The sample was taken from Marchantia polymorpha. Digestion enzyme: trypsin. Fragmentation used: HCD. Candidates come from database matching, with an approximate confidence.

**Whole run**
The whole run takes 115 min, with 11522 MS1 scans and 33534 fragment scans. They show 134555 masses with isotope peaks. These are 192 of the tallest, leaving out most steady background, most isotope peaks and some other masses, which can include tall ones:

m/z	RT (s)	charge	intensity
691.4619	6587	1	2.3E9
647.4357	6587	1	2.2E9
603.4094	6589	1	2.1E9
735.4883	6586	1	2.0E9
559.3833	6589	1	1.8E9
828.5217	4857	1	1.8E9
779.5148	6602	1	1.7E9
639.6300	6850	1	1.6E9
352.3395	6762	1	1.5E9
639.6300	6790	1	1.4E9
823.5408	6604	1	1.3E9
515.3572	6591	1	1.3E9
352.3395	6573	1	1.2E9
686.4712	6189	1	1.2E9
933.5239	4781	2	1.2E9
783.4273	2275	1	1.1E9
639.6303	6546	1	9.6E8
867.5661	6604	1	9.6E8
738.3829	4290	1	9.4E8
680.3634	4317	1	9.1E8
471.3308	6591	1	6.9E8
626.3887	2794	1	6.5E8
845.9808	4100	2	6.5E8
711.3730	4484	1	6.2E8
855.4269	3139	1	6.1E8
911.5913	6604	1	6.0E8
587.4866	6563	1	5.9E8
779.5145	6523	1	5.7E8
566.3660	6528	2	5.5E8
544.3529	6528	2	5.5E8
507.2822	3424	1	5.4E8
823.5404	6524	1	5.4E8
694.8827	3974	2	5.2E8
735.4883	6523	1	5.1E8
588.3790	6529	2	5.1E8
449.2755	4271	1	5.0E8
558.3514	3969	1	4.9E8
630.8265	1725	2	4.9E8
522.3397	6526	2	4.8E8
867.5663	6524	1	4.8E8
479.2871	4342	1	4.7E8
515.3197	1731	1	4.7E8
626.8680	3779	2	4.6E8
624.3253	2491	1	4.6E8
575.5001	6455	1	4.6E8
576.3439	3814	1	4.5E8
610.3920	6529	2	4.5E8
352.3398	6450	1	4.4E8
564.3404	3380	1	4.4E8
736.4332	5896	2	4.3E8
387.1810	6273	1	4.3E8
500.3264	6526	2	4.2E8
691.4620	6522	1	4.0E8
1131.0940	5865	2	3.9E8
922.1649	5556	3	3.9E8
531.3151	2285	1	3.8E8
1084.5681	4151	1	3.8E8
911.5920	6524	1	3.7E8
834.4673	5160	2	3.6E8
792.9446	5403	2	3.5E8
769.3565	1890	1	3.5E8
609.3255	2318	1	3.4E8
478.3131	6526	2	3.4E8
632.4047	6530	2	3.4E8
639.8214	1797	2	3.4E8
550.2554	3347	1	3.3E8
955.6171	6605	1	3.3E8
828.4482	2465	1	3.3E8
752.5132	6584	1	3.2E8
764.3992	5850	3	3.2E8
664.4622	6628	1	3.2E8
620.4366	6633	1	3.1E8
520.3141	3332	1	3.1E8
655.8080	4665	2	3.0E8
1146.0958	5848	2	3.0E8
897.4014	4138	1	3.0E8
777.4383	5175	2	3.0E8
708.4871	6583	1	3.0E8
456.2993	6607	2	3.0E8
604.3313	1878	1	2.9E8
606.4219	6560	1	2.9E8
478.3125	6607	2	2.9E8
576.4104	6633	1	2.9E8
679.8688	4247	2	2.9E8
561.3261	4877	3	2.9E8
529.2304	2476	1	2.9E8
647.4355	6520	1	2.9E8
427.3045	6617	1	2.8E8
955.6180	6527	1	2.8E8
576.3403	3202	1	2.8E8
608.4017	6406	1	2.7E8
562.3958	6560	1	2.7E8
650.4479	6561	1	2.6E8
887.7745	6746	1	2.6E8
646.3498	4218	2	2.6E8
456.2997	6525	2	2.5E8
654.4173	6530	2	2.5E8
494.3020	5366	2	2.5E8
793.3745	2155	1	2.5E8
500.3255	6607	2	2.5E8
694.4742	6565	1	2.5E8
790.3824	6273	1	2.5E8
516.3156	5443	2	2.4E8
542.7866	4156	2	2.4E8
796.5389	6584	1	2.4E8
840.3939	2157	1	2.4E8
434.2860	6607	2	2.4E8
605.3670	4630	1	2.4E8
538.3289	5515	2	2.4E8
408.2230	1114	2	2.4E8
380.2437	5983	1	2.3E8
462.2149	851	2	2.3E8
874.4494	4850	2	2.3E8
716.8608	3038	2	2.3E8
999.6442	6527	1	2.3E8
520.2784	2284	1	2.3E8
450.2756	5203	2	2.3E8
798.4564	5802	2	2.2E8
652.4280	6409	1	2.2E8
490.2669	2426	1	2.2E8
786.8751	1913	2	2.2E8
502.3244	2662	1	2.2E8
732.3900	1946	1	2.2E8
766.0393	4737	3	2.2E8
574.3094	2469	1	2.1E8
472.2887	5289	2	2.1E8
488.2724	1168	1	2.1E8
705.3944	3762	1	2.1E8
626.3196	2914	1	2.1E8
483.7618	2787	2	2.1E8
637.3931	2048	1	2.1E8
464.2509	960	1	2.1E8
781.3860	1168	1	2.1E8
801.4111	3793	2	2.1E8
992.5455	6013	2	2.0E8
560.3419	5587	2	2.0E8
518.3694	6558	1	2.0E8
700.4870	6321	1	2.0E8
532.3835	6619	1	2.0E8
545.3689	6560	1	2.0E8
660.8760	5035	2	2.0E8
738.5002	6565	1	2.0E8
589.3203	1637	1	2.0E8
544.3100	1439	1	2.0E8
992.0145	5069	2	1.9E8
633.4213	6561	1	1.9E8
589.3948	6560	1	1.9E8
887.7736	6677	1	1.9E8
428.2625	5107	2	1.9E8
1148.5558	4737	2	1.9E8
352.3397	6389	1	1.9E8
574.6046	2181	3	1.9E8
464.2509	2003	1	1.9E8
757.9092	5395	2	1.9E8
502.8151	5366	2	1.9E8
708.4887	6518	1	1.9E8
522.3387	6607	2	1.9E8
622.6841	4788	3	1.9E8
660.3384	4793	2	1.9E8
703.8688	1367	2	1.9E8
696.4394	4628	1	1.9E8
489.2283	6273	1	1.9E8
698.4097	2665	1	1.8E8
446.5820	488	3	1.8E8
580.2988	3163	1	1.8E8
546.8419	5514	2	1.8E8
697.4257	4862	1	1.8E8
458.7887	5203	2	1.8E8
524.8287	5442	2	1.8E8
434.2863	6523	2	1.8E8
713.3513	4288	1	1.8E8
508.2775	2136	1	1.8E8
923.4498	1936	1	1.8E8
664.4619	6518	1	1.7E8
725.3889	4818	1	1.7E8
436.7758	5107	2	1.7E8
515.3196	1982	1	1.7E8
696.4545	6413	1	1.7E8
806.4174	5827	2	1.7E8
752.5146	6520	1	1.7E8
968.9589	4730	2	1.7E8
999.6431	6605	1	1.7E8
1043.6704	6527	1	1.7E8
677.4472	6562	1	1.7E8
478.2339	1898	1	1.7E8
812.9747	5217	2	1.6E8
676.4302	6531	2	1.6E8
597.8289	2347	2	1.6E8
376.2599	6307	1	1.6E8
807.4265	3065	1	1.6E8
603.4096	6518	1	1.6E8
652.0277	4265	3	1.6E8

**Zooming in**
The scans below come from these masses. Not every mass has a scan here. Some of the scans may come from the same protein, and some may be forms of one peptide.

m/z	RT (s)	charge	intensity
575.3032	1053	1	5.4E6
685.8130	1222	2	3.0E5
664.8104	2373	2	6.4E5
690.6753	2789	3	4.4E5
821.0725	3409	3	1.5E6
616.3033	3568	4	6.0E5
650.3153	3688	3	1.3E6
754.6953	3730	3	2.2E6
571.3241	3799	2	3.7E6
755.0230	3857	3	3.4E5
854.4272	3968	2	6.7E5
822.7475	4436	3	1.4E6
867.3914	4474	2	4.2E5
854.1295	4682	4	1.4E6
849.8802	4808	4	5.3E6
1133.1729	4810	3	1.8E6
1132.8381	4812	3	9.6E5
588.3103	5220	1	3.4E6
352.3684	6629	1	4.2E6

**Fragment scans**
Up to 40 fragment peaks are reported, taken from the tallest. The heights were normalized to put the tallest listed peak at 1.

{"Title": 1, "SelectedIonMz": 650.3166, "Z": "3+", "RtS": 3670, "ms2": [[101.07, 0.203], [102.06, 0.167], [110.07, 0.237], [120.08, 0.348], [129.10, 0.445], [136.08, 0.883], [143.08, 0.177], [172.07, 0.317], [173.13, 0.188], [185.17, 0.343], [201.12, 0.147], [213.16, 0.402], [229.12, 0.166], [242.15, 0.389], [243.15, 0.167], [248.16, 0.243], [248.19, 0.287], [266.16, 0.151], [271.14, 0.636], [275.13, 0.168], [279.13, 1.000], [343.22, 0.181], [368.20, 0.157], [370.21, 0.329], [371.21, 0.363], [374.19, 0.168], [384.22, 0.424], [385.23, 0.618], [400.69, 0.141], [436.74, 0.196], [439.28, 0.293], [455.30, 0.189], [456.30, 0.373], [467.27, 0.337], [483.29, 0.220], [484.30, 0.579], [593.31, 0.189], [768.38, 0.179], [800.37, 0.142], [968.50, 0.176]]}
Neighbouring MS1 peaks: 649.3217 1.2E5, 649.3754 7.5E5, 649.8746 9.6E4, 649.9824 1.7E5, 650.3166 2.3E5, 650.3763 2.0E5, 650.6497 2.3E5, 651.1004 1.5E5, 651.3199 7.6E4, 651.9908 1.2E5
Peaks accounted for: 248.16 (y2+ +TK); 768.38 (y6+); 968.50 (y8+ +SL); 275.13 (b2+ +HH); 374.19 (b3+ +V); 129.10 (y1-H2O+); 800.37 (b7-H2O+); 400.69 (b7-H2O++); 102.06 (immonium E); 110.07 (immonium H); 136.08 (immonium Y)
Interpretation: HHVVEESYSLEYLDTK [90%]
Source protein: Uncharacterized protein (Mp_1g22270, A0AAF6AT26)

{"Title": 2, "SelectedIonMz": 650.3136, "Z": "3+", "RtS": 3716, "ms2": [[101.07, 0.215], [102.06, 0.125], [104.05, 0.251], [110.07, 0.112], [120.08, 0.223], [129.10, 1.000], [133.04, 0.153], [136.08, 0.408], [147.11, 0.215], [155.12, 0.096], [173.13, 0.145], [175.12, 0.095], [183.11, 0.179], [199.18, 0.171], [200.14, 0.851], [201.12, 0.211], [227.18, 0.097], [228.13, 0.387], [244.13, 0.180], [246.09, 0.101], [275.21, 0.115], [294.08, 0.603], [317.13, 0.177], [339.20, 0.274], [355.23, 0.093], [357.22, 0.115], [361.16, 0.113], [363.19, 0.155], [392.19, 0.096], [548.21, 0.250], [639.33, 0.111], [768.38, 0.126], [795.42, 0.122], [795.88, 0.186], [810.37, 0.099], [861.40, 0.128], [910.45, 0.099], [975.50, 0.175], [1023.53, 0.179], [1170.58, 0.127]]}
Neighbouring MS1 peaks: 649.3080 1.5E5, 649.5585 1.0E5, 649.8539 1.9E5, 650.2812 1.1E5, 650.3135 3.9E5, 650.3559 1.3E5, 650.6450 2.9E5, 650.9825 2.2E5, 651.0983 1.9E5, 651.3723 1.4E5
Peaks accounted for: 147.11 (y1+ +K); 363.19 (y3+ +DT); 639.33 (y5+ +YL); 768.38 (y6+ +E); 129.10 (y1-H2O+); 102.06 (immonium E); 110.07 (immonium H); 136.08 (immonium Y)
Interpretation: HHVVEESYSLEYLDTK [90%]
Source protein: Uncharacterized protein (Mp_1g22270, A0AAF6AT26)

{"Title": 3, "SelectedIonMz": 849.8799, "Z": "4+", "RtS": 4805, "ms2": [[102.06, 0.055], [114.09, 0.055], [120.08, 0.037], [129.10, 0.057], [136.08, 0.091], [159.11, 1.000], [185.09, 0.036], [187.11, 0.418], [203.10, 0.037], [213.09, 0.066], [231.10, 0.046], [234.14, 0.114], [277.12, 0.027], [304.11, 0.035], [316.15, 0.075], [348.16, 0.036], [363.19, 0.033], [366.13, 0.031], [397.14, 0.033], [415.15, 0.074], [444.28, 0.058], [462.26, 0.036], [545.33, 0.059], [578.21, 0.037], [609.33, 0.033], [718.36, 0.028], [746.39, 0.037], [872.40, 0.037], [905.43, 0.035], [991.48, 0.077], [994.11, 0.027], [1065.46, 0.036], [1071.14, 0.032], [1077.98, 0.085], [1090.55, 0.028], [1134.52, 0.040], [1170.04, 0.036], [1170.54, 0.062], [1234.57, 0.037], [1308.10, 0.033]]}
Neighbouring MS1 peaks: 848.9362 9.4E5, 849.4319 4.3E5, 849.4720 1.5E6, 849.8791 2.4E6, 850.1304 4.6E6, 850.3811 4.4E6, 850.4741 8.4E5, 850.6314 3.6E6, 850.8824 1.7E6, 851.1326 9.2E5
Peaks accounted for: 234.14 (y2+ +SK); 363.19 (y3+ +E); 462.26 (y4+ +V); 609.33 (y5+ +F); 746.39 (y6+ +H); 991.48 (y9+ +SSA); 1090.55 (y10+ +V); 905.43 (y16++); 1077.98 (y19++ +SEE); 1134.52 (y20++ +I); 1170.04 (y21++ +A); 1234.57 (y22++ +E); 1308.10 (y23++ +F); 872.40 (y23+++); 994.11 (y26+++ +SDY); 187.11 (b2+ +SV); 316.15 (b3+ +E); 129.10 (y1-H2O+); 159.11 (a2+); 203.10 (internal ET-CO); 213.09 (internal ET-H2O); 231.10 (internal ET); 277.12 (internal FE); 304.11 (internal TSD); 348.16 (internal FEA); 366.13 (internal SDY); 102.06 (immonium E); 120.08 (immonium F); 136.08 (immonium Y); 1170.54 (y21++ iso1)
Interpretation: SVETSDYFEAISEEKMDSEEVSSAHFVESK [99%]
Source protein: Uncharacterized protein (Mp_1g22270, A0AAF6AT26)

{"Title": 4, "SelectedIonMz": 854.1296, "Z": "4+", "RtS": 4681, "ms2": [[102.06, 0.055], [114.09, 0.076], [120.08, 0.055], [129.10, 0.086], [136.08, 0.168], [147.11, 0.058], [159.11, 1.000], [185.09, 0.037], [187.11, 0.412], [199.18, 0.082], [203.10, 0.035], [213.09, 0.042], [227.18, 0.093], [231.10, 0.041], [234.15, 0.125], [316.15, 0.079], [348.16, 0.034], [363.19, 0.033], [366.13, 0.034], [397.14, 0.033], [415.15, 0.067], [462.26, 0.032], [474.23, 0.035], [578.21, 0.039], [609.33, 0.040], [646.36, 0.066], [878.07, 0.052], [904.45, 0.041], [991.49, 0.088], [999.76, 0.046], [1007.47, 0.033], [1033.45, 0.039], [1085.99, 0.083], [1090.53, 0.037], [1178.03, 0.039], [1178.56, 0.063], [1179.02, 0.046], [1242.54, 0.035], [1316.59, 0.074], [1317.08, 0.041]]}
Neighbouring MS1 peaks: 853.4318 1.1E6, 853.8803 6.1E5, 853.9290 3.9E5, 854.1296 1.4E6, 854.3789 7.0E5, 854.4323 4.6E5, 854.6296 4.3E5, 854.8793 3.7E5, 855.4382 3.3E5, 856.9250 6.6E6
Peaks accounted for: 147.11 (y1+ +K); 234.15 (y2+ +S); 363.19 (y3+ +E); 462.26 (y4+ +V); 609.33 (y5+ +F); 904.45 (y8+ +SAH); 991.49 (y9+ +S); 1085.99 (y19++); 1178.03 (y21++ +AI); 187.11 (b2+ +SV); 316.15 (b3+ +E); 129.10 (y1-H2O+); 1033.45 (y18-H2O++); 159.11 (a2+); 203.10 (internal ET-CO); 213.09 (internal ET-H2O); 231.10 (internal ET); 348.16 (internal FEA); 366.13 (internal SDY); 102.06 (immonium E); 120.08 (immonium F); 136.08 (immonium Y)
Interpretation: SVETSDYFEAISEEKM[+15.9949]DSEEVSSAHFVESK via the M+1 peak [90%]
Source protein: Uncharacterized protein (Mp_1g22270, A0AAF6AT26)

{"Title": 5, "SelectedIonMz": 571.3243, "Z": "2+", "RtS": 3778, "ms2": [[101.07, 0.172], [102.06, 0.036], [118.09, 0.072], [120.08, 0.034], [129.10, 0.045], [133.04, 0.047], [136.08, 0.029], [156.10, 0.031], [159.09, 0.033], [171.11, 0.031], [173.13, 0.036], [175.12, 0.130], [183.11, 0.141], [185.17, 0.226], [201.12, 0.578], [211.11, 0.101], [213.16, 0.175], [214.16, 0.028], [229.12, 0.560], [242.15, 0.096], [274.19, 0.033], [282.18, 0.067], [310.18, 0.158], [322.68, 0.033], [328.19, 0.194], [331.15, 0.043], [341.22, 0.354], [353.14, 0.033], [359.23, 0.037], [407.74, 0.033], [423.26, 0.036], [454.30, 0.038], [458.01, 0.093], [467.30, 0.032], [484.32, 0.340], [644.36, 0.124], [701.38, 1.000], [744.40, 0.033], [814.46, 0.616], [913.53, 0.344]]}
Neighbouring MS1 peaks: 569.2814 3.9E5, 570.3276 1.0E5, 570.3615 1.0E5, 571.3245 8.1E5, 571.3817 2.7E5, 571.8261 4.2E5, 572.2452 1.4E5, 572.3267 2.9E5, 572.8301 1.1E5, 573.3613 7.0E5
Peaks accounted for: 175.12 (y1+ +R); 274.19 (y2+ +V); 484.32 (y4+ +PI); 644.36 (y5+ +C[+57.0215]); 322.68 (y5++); 701.38 (y6+ +G); 814.46 (y7+ +L); 407.74 (y7++); 913.53 (y8+ +V); 229.12 (b2+ +EV); 328.19 (b3+ +V); 467.30 (y4-NH3+); 211.11 (b2-H2O+); 310.18 (b3-H2O+); 423.26 (b4-H2O+); 102.06 (a1+); 201.12 (a2+); 171.11 (internal LG); 185.17 (internal VL-CO); 213.16 (internal VL); 331.15 (internal LGC[+57.0215]); 133.04 (immonium C(cam))
Interpretation: EVVLGC[+57.0215]PIVR [99%]
Source protein: Uncharacterized protein (Mp_1g22270, A0AAF6AT26)

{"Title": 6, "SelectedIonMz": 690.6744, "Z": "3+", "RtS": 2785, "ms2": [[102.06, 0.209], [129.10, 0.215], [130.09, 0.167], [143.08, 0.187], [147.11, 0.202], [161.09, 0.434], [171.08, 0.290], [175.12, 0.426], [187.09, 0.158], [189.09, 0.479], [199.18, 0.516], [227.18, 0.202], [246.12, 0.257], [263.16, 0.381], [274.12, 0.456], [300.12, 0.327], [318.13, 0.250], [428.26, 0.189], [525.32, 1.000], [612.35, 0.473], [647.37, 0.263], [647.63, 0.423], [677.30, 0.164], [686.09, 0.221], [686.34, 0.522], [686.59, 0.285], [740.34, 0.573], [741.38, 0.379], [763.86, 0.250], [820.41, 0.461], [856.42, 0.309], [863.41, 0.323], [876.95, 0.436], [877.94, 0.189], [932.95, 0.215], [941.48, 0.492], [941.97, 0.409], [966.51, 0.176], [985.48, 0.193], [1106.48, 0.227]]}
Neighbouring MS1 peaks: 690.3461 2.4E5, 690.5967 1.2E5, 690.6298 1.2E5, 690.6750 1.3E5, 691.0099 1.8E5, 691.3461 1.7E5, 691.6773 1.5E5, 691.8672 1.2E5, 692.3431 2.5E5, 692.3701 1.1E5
Peaks accounted for: 175.12 (y1+ +R); 428.26 (y4+ +GPV); 525.32 (y5+ +P); 263.16 (y5++); 612.35 (y6+ +S); 856.42 (y8+ +DE); 763.86 (y13++); 820.41 (y14++ +L); 876.95 (y15++ +L); 941.48 (y16++ +E); 189.09 (b2+ +TS); 318.13 (b3+ +E); 677.30 (y12-NH3++); 932.95 (y16-NH3++); 171.08 (b2-H2O+); 300.12 (b3-H2O+); 161.09 (a2+); 199.18 (internal LL-CO); 227.18 (internal LL); 102.06 (immonium E)
Interpretation: TSELLREQEQDESPGPVR [99%]
Source protein: Uncharacterized protein (Mp_1g22270, A0AAF6AT26)

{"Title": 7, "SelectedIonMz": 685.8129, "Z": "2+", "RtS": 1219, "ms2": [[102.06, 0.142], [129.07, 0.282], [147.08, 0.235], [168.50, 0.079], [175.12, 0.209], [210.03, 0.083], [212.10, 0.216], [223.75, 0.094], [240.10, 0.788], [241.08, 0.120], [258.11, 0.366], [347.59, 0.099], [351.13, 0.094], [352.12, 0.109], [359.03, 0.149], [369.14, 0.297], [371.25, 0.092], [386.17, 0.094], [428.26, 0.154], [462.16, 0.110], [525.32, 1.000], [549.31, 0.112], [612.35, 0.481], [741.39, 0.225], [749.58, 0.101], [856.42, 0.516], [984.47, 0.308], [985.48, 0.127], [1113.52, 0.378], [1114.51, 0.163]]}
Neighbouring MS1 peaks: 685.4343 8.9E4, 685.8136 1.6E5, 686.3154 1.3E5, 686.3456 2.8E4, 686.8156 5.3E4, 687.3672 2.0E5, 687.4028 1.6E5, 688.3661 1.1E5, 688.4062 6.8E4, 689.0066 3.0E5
Relative to scan 6, the neutral mass is about 699.39 Da lighter. Recurring here: that scan's y1+, y4+, y5+, y6+ and y8+.
Peaks accounted for: 175.12 (y1+ +R); 371.25 (y3+ +PV); 428.26 (y4+ +G); 525.32 (y5+ +P); 612.35 (y6+ +S); 741.39 (y7+ +E); 856.42 (y8+ +D); 1113.52 (y10+ +EQ); 258.11 (b2+ +EQ); 240.10 (b2-H2O+); 241.08 (b2-NH3+); 369.14 (b3-H2O+); 102.06 (a1+); 386.17 (internal QEQ)
Interpretation: EQEQDESPGPVR [99%]
Source protein: Uncharacterized protein (Mp_1g22270, A0AAF6AT26)

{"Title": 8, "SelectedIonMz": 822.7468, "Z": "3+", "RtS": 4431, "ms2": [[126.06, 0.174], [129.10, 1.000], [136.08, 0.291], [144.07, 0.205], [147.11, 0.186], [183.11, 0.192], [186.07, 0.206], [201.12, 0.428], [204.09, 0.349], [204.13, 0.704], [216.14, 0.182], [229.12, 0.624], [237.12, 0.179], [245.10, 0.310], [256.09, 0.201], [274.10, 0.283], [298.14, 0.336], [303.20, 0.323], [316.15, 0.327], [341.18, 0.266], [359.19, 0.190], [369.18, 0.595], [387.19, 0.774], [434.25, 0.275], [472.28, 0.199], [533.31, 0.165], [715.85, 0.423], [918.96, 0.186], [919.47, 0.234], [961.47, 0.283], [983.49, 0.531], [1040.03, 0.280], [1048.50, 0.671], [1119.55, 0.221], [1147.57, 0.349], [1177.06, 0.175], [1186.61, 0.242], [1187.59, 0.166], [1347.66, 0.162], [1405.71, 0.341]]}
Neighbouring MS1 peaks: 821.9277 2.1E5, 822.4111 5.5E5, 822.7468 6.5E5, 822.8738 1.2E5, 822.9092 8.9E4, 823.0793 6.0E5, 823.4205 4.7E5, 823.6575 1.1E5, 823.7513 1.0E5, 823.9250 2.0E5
Peaks accounted for: 147.11 (y1+ +K); 204.13 (y2+ +G); 303.20 (y3+ +V); 434.25 (y4+ +M); 533.31 (y5+ +V); 961.47 (y9+); 1048.50 (y10+ +S); 1405.71 (y13+ +PFI); 918.96 (y17++); 983.49 (y18++ +E); 1040.03 (y19++ +I); 229.12 (b2+ +ID); 316.15 (b3+ +S); 387.19 (b4+ +A); 129.10 (y1-H2O+); 298.14 (b3-H2O+); 369.18 (b4-H2O+); 201.12 (a2+); 359.19 (a4+); 216.14 (internal SK); 256.09 (internal DSA-H2O); 274.10 (internal DSA)
Interpretation: IDSAIEESSKPFISGQQDVMVGK via the M+1 peak [99%]
Source protein: Uncharacterized protein (Mp_1g22270, A0AAF6AT26)

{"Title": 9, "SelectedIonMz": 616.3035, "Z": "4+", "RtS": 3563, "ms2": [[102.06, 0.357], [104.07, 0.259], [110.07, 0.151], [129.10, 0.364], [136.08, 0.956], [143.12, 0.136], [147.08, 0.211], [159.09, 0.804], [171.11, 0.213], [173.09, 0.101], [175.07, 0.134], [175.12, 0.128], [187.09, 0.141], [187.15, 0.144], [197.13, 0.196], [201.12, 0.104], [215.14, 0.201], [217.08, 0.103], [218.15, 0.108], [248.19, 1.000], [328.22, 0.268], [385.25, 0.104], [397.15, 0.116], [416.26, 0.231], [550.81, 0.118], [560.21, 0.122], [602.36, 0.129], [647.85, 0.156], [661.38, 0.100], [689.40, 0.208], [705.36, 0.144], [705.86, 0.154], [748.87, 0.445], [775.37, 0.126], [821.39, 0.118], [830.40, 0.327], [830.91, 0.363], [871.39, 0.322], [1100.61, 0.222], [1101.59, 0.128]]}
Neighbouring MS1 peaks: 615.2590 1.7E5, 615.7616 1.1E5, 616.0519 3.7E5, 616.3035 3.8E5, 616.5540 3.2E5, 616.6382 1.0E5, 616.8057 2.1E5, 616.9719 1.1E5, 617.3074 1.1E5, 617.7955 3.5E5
Peaks accounted for: 218.15 (y2+ +AK); 1100.61 (y10+); 550.81 (y10++); 647.85 (y12++ +GH); 705.36 (y13++ +N[+0.9840]); 748.87 (y14++ +S); 830.40 (y15++ +Y); 175.07 (b2+ +SS); 129.10 (y1-H2O+); 201.12 (y2-NH3+); 147.08 (a2+); 328.22 (internal LTL); 385.25 (internal GLTL); 397.15 (internal SN[+0.9840]GH); 102.06 (immonium E); 110.07 (immonium H); 136.08 (immonium Y); 705.86 (y13++ iso1); 830.91 (y15++ iso1)
Interpretation: SSENGLTLYSN[+0.9840]GHPNEVSLDKAK via the M+1 peak [90%]
Source protein: Uncharacterized protein (Mp_1g22270, A0AAF6AT26)

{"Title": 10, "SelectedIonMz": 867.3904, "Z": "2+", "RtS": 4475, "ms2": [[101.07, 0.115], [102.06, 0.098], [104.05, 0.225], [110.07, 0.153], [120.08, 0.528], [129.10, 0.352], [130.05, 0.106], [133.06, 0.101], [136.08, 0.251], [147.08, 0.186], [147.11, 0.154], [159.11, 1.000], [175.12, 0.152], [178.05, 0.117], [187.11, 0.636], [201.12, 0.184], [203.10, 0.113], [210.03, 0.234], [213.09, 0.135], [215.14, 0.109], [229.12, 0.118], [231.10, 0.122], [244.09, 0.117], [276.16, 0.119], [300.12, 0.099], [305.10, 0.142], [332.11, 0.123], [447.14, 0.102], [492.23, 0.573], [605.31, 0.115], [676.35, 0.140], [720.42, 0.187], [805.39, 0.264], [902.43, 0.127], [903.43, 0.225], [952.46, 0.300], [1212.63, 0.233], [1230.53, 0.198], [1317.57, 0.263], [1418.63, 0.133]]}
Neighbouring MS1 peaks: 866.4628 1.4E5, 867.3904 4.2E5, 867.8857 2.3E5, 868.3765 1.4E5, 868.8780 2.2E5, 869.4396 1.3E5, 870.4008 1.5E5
Peaks accounted for: 147.11 (y1+ +K); 276.16 (y2+ +E); 492.23 (y4+ +SE); 605.31 (y5+ +I); 676.35 (y6+ +A); 805.39 (y7+ +E); 952.46 (y8+ +F); 1230.53 (y10+ +DY); 1317.57 (y11+ +S); 1418.63 (y12+ +T); 187.11 (b2+ +SV); 129.10 (y1-H2O+); 159.11 (a2+); 201.12 (internal IS); 203.10 (internal ET-CO); 213.09 (internal ET-H2O); 229.12 (internal VE); 231.10 (internal ET); 102.06 (immonium E); 120.08 (immonium F); 136.08 (immonium Y)
Interpretation: SVETSDYFEAISEEK [99%]
Source protein: Uncharacterized protein (Mp_1g22270, A0AAF6AT26)

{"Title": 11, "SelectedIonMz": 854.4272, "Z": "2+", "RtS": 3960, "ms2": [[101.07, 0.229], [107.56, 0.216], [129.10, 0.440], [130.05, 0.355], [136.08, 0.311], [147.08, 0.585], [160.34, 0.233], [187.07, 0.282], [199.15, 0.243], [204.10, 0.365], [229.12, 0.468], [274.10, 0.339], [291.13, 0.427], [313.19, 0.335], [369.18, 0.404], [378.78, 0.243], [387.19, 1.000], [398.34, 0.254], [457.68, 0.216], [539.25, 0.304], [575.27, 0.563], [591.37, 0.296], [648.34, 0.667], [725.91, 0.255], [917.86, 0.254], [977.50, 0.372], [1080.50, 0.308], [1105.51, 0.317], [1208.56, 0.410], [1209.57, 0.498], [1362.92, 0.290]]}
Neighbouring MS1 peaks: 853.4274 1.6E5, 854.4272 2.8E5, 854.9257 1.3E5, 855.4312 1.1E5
Peaks accounted for: 147.08 (y1+ +Q); 204.10 (y2+ +G); 291.13 (y3+ +S); 648.34 (y6+ +PFI); 229.12 (b2+ +ID); 387.19 (b4+ +SA); 130.05 (y1-NH3+); 187.07 (y2-NH3+); 274.10 (y3-NH3+); 369.18 (b4-H2O+); 313.19 (internal SKP); 101.07 (immonium Q)
Interpretation: IDSAIEESSKPFISGQ [90%]
Source protein: Uncharacterized protein (Mp_1g22270, A0AAF6AT26)

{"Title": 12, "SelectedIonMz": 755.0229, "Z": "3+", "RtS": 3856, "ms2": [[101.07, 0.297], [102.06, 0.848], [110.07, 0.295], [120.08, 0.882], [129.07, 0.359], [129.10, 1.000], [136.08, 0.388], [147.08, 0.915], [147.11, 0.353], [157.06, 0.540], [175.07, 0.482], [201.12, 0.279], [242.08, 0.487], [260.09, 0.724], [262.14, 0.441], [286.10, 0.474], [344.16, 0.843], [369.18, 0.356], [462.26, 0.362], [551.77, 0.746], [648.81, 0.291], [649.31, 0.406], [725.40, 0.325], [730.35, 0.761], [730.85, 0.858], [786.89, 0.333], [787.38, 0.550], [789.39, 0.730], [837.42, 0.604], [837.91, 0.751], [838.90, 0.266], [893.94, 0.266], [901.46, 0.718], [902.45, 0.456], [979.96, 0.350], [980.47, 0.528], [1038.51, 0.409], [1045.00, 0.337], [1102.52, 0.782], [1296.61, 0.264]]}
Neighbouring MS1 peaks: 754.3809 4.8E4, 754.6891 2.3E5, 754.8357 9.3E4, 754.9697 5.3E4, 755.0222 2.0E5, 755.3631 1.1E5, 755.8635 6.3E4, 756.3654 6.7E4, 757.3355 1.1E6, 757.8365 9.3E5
Peaks accounted for: 147.11 (y1+ +K); 262.14 (y2+ +D); 462.26 (y4+ +SL); 901.46 (y8+); 648.81 (y12++); 730.35 (y13++ +Y); 786.89 (y14++ +L); 837.42 (y15++ +T); 175.07 (b2+ +SS); 129.10 (y1-H2O+); 787.38 (y7-NH3+); 157.06 (b2-H2O+); 286.10 (b3-H2O+); 147.08 (a2+); 201.12 (internal SL); 102.06 (immonium E); 110.07 (immonium H); 136.08 (immonium Y); 730.85 (y13++ iso1); 837.91 (y15++ iso1)
Interpretation: SSEN[+0.9840]GLTLYSNGHPNEVSLDK via the M+1 peak [90%]
Source protein: Uncharacterized protein (Mp_1g22270, A0AAF6AT26)

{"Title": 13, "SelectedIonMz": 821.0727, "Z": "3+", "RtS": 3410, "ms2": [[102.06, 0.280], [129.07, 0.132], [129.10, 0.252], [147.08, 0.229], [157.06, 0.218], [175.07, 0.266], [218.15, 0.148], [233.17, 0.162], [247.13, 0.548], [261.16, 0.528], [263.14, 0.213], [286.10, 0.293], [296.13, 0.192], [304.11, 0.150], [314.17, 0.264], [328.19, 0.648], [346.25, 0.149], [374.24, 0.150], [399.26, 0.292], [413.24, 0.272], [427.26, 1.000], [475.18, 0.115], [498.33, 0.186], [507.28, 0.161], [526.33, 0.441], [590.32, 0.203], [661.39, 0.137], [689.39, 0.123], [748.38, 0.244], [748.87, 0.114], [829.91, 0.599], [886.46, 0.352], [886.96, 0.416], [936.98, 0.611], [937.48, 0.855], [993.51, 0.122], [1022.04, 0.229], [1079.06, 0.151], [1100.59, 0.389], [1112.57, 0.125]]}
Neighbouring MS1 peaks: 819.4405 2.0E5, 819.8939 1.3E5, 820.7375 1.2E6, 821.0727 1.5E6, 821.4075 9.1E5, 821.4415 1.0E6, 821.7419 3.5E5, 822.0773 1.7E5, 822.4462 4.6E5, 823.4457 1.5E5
Peaks accounted for: 218.15 (y2+ +AK); 346.25 (y3+ +K); 661.39 (y6+ +SLD); 1100.59 (y10+); 748.38 (y14++); 829.91 (y15++ +Y); 886.46 (y16++ +L); 936.98 (y17++ +T); 993.51 (y18++ +L); 1022.04 (y19++ +G); 1079.06 (y20++ +N); 175.07 (b2+ +SS); 304.11 (b3+ +E); 475.18 (b5+ +NG); 129.10 (y1-H2O+); 157.06 (b2-H2O+); 286.10 (b3-H2O+); 147.08 (a2+); 102.06 (immonium E); 886.96 (y16++ iso1); 937.48 (y17++ iso1)
Interpretation: SSENGLTLYSNGHPNEVSLDKAK via the M+1 peak [99%]
Source protein: Uncharacterized protein (Mp_1g22270, A0AAF6AT26)

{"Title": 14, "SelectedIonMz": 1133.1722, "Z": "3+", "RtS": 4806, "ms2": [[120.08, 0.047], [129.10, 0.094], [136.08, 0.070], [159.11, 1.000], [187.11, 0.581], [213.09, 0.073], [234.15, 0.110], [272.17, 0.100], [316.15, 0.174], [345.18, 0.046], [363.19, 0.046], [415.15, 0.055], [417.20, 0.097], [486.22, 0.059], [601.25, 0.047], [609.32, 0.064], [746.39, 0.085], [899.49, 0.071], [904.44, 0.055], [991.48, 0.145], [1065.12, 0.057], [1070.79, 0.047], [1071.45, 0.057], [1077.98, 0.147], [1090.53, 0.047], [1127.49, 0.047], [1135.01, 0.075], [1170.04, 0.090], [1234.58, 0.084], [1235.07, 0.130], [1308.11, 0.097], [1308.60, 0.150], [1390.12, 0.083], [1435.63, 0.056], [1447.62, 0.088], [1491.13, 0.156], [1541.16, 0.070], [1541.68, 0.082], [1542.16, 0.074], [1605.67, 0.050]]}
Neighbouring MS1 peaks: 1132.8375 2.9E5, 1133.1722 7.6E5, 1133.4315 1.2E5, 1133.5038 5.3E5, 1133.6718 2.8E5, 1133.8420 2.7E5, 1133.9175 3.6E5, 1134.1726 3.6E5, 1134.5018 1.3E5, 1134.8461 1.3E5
Peaks accounted for: 234.15 (y2+ +SK); 363.19 (y3+ +E); 609.32 (y5+ +FV); 746.39 (y6+ +H); 904.44 (y8+ +SA); 991.48 (y9+ +S); 1077.98 (y19++); 1170.04 (y21++ +AI); 1234.58 (y22++ +E); 1308.11 (y23++ +F); 1541.16 (y27++); 1605.67 (y28++ +E); 187.11 (b2+ +SV); 316.15 (b3+ +E); 417.20 (b4+ +T); 129.10 (y1-H2O+); 345.18 (y3-H2O+); 486.22 (b5-H2O+); 601.25 (b6-H2O+); 159.11 (a2+); 120.08 (immonium F); 136.08 (immonium Y)
Interpretation: SVETSDYFEAISEEKMDSEEVSSAHFVESK via the M+1 peak [90%]
Source protein: Uncharacterized protein (Mp_1g22270, A0AAF6AT26)

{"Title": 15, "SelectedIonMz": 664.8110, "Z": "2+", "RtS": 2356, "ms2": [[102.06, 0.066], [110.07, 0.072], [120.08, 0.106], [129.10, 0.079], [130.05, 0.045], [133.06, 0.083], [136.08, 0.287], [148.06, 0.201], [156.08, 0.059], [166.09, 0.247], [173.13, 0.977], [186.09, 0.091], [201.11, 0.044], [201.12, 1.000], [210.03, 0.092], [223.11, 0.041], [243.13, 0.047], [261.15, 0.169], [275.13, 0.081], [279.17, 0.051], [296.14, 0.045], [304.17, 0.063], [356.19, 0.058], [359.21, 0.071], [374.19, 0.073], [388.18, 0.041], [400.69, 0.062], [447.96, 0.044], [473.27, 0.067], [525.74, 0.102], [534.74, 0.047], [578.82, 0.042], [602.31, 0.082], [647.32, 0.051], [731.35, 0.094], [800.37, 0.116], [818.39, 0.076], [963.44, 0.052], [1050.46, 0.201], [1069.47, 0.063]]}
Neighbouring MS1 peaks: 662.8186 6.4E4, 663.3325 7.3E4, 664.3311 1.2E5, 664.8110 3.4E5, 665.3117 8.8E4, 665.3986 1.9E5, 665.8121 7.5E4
Compared with scan 1, this peptide measures about 620.32 Da lighter. The peaks in common include scan 1's b2+ and b3+. Moved by the same mass: that scan's y6+ to 148.06 (y1+ here).
Peaks accounted for: 148.06 (y1+ +E); 261.15 (y2+ +L); 275.13 (b2+ +HH); 374.19 (b3+ +V); 473.27 (b4+ +V); 602.31 (b5+ +E); 731.35 (b6+ +E); 818.39 (b7+ +S); 534.74 (b9++ +YS); 130.05 (y1-H2O+); 243.13 (y2-H2O+); 356.19 (b3-H2O+); 800.37 (b7-H2O+); 400.69 (b7-H2O++); 963.44 (b8-H2O+); 1050.46 (b9-H2O+); 525.74 (b9-H2O++); 102.06 (immonium E); 110.07 (immonium H); 136.08 (immonium Y)
Interpretation: HHVVEESYSLE [99%]
Source protein: Uncharacterized protein (Mp_1g22270, A0AAF6AT26)

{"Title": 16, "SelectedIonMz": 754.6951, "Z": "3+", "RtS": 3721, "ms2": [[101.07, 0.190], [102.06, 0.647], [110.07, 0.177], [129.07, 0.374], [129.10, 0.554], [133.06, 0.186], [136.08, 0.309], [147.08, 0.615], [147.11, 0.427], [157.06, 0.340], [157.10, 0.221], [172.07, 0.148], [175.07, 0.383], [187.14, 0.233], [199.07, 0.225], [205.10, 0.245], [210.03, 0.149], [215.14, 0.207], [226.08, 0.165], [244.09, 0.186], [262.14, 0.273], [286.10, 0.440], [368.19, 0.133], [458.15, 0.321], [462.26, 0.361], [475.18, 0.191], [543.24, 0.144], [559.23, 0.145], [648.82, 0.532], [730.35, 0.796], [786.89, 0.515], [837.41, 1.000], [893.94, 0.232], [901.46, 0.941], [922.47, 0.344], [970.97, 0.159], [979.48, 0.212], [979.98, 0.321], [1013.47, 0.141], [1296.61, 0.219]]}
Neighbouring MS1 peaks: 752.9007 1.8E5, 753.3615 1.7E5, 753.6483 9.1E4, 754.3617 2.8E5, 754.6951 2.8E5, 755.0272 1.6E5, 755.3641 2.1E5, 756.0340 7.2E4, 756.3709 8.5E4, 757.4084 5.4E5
Peaks accounted for: 147.11 (y1+ +K); 262.14 (y2+ +D); 462.26 (y4+ +SL); 901.46 (y8+); 1296.61 (y12+); 648.82 (y12++); 730.35 (y13++ +Y); 786.89 (y14++ +L); 837.41 (y15++ +T); 922.47 (y17++ +GL); 979.48 (y18++ +N); 175.07 (b2+ +SS); 475.18 (b5+ +ENG); 129.10 (y1-H2O+); 970.97 (y18-NH3++); 157.06 (b2-H2O+); 286.10 (b3-H2O+); 458.15 (b5-NH3+); 147.08 (a2+); 172.07 (internal NG); 187.14 (internal LT-CO); 215.14 (internal LT); 226.08 (internal EN-H2O); 244.09 (internal EN); 102.06 (immonium E); 110.07 (immonium H); 136.08 (immonium Y); 979.98 (y18++ iso1)
Interpretation: SSENGLTLYSNGHPNEVSLDK via the M+1 peak [98%]
Source protein: Uncharacterized protein (Mp_1g22270, A0AAF6AT26)

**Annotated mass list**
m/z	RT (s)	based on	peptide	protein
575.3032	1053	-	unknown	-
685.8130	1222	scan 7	EQEQDESPGPVR	Uncharacterized protein (A0AAF6AT26)
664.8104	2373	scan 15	HHVVEESYSLE	Uncharacterized protein (A0AAF6AT26)
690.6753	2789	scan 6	TSELLREQEQDESPGPVR	Uncharacterized protein (A0AAF6AT26)
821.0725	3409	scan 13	SSENGLTLYSNGHPNEVSLDKAK via the M+1 peak	Uncharacterized protein (A0AAF6AT26)
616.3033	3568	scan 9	SSENGLTLYSN[+0.9840]GHPNEVSLDKAK via the M+1 peak	Uncharacterized protein (A0AAF6AT26)
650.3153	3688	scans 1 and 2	HHVVEESYSLEYLDTK	Uncharacterized protein (A0AAF6AT26)
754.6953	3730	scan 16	SSENGLTLYSNGHPNEVSLDK via the M+1 peak	Uncharacterized protein (A0AAF6AT26)
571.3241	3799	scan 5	EVVLGC[+57.0215]PIVR	Uncharacterized protein (A0AAF6AT26)
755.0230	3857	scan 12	SSEN[+0.9840]GLTLYSNGHPNEVSLDK via the M+1 peak	Uncharacterized protein (A0AAF6AT26)
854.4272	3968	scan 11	IDSAIEESSKPFISGQ	Uncharacterized protein (A0AAF6AT26)
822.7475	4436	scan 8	IDSAIEESSKPFISGQQDVMVGK via the M+1 peak	Uncharacterized protein (A0AAF6AT26)
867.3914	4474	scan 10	SVETSDYFEAISEEK	Uncharacterized protein (A0AAF6AT26)
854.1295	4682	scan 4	SVETSDYFEAISEEKM[+15.9949]DSEEVSSAHFVESK via the M+1 peak	Uncharacterized protein (A0AAF6AT26)
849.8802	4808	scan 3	SVETSDYFEAISEEKMDSEEVSSAHFVESK	Uncharacterized protein (A0AAF6AT26)
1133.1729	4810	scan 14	SVETSDYFEAISEEKMDSEEVSSAHFVESK via the M+1 peak	Uncharacterized protein (A0AAF6AT26)
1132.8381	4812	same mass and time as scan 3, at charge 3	SVETSDYFEAISEEKMDSEEVSSAHFVESK	Uncharacterized protein (A0AAF6AT26)
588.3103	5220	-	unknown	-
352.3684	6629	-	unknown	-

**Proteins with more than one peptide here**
- Scans 1, 2, 3, 4, 5, 6, 7, 8, 9, 10, 11, 12, 13, 14, 15 and 16: 11 peptides of Uncharacterized protein (Mp_1g22270, A0AAF6AT26). These scans cover residues 1704-1759, 1806-1828, 1835-1852 and 1908-1930 of its 3161 residues.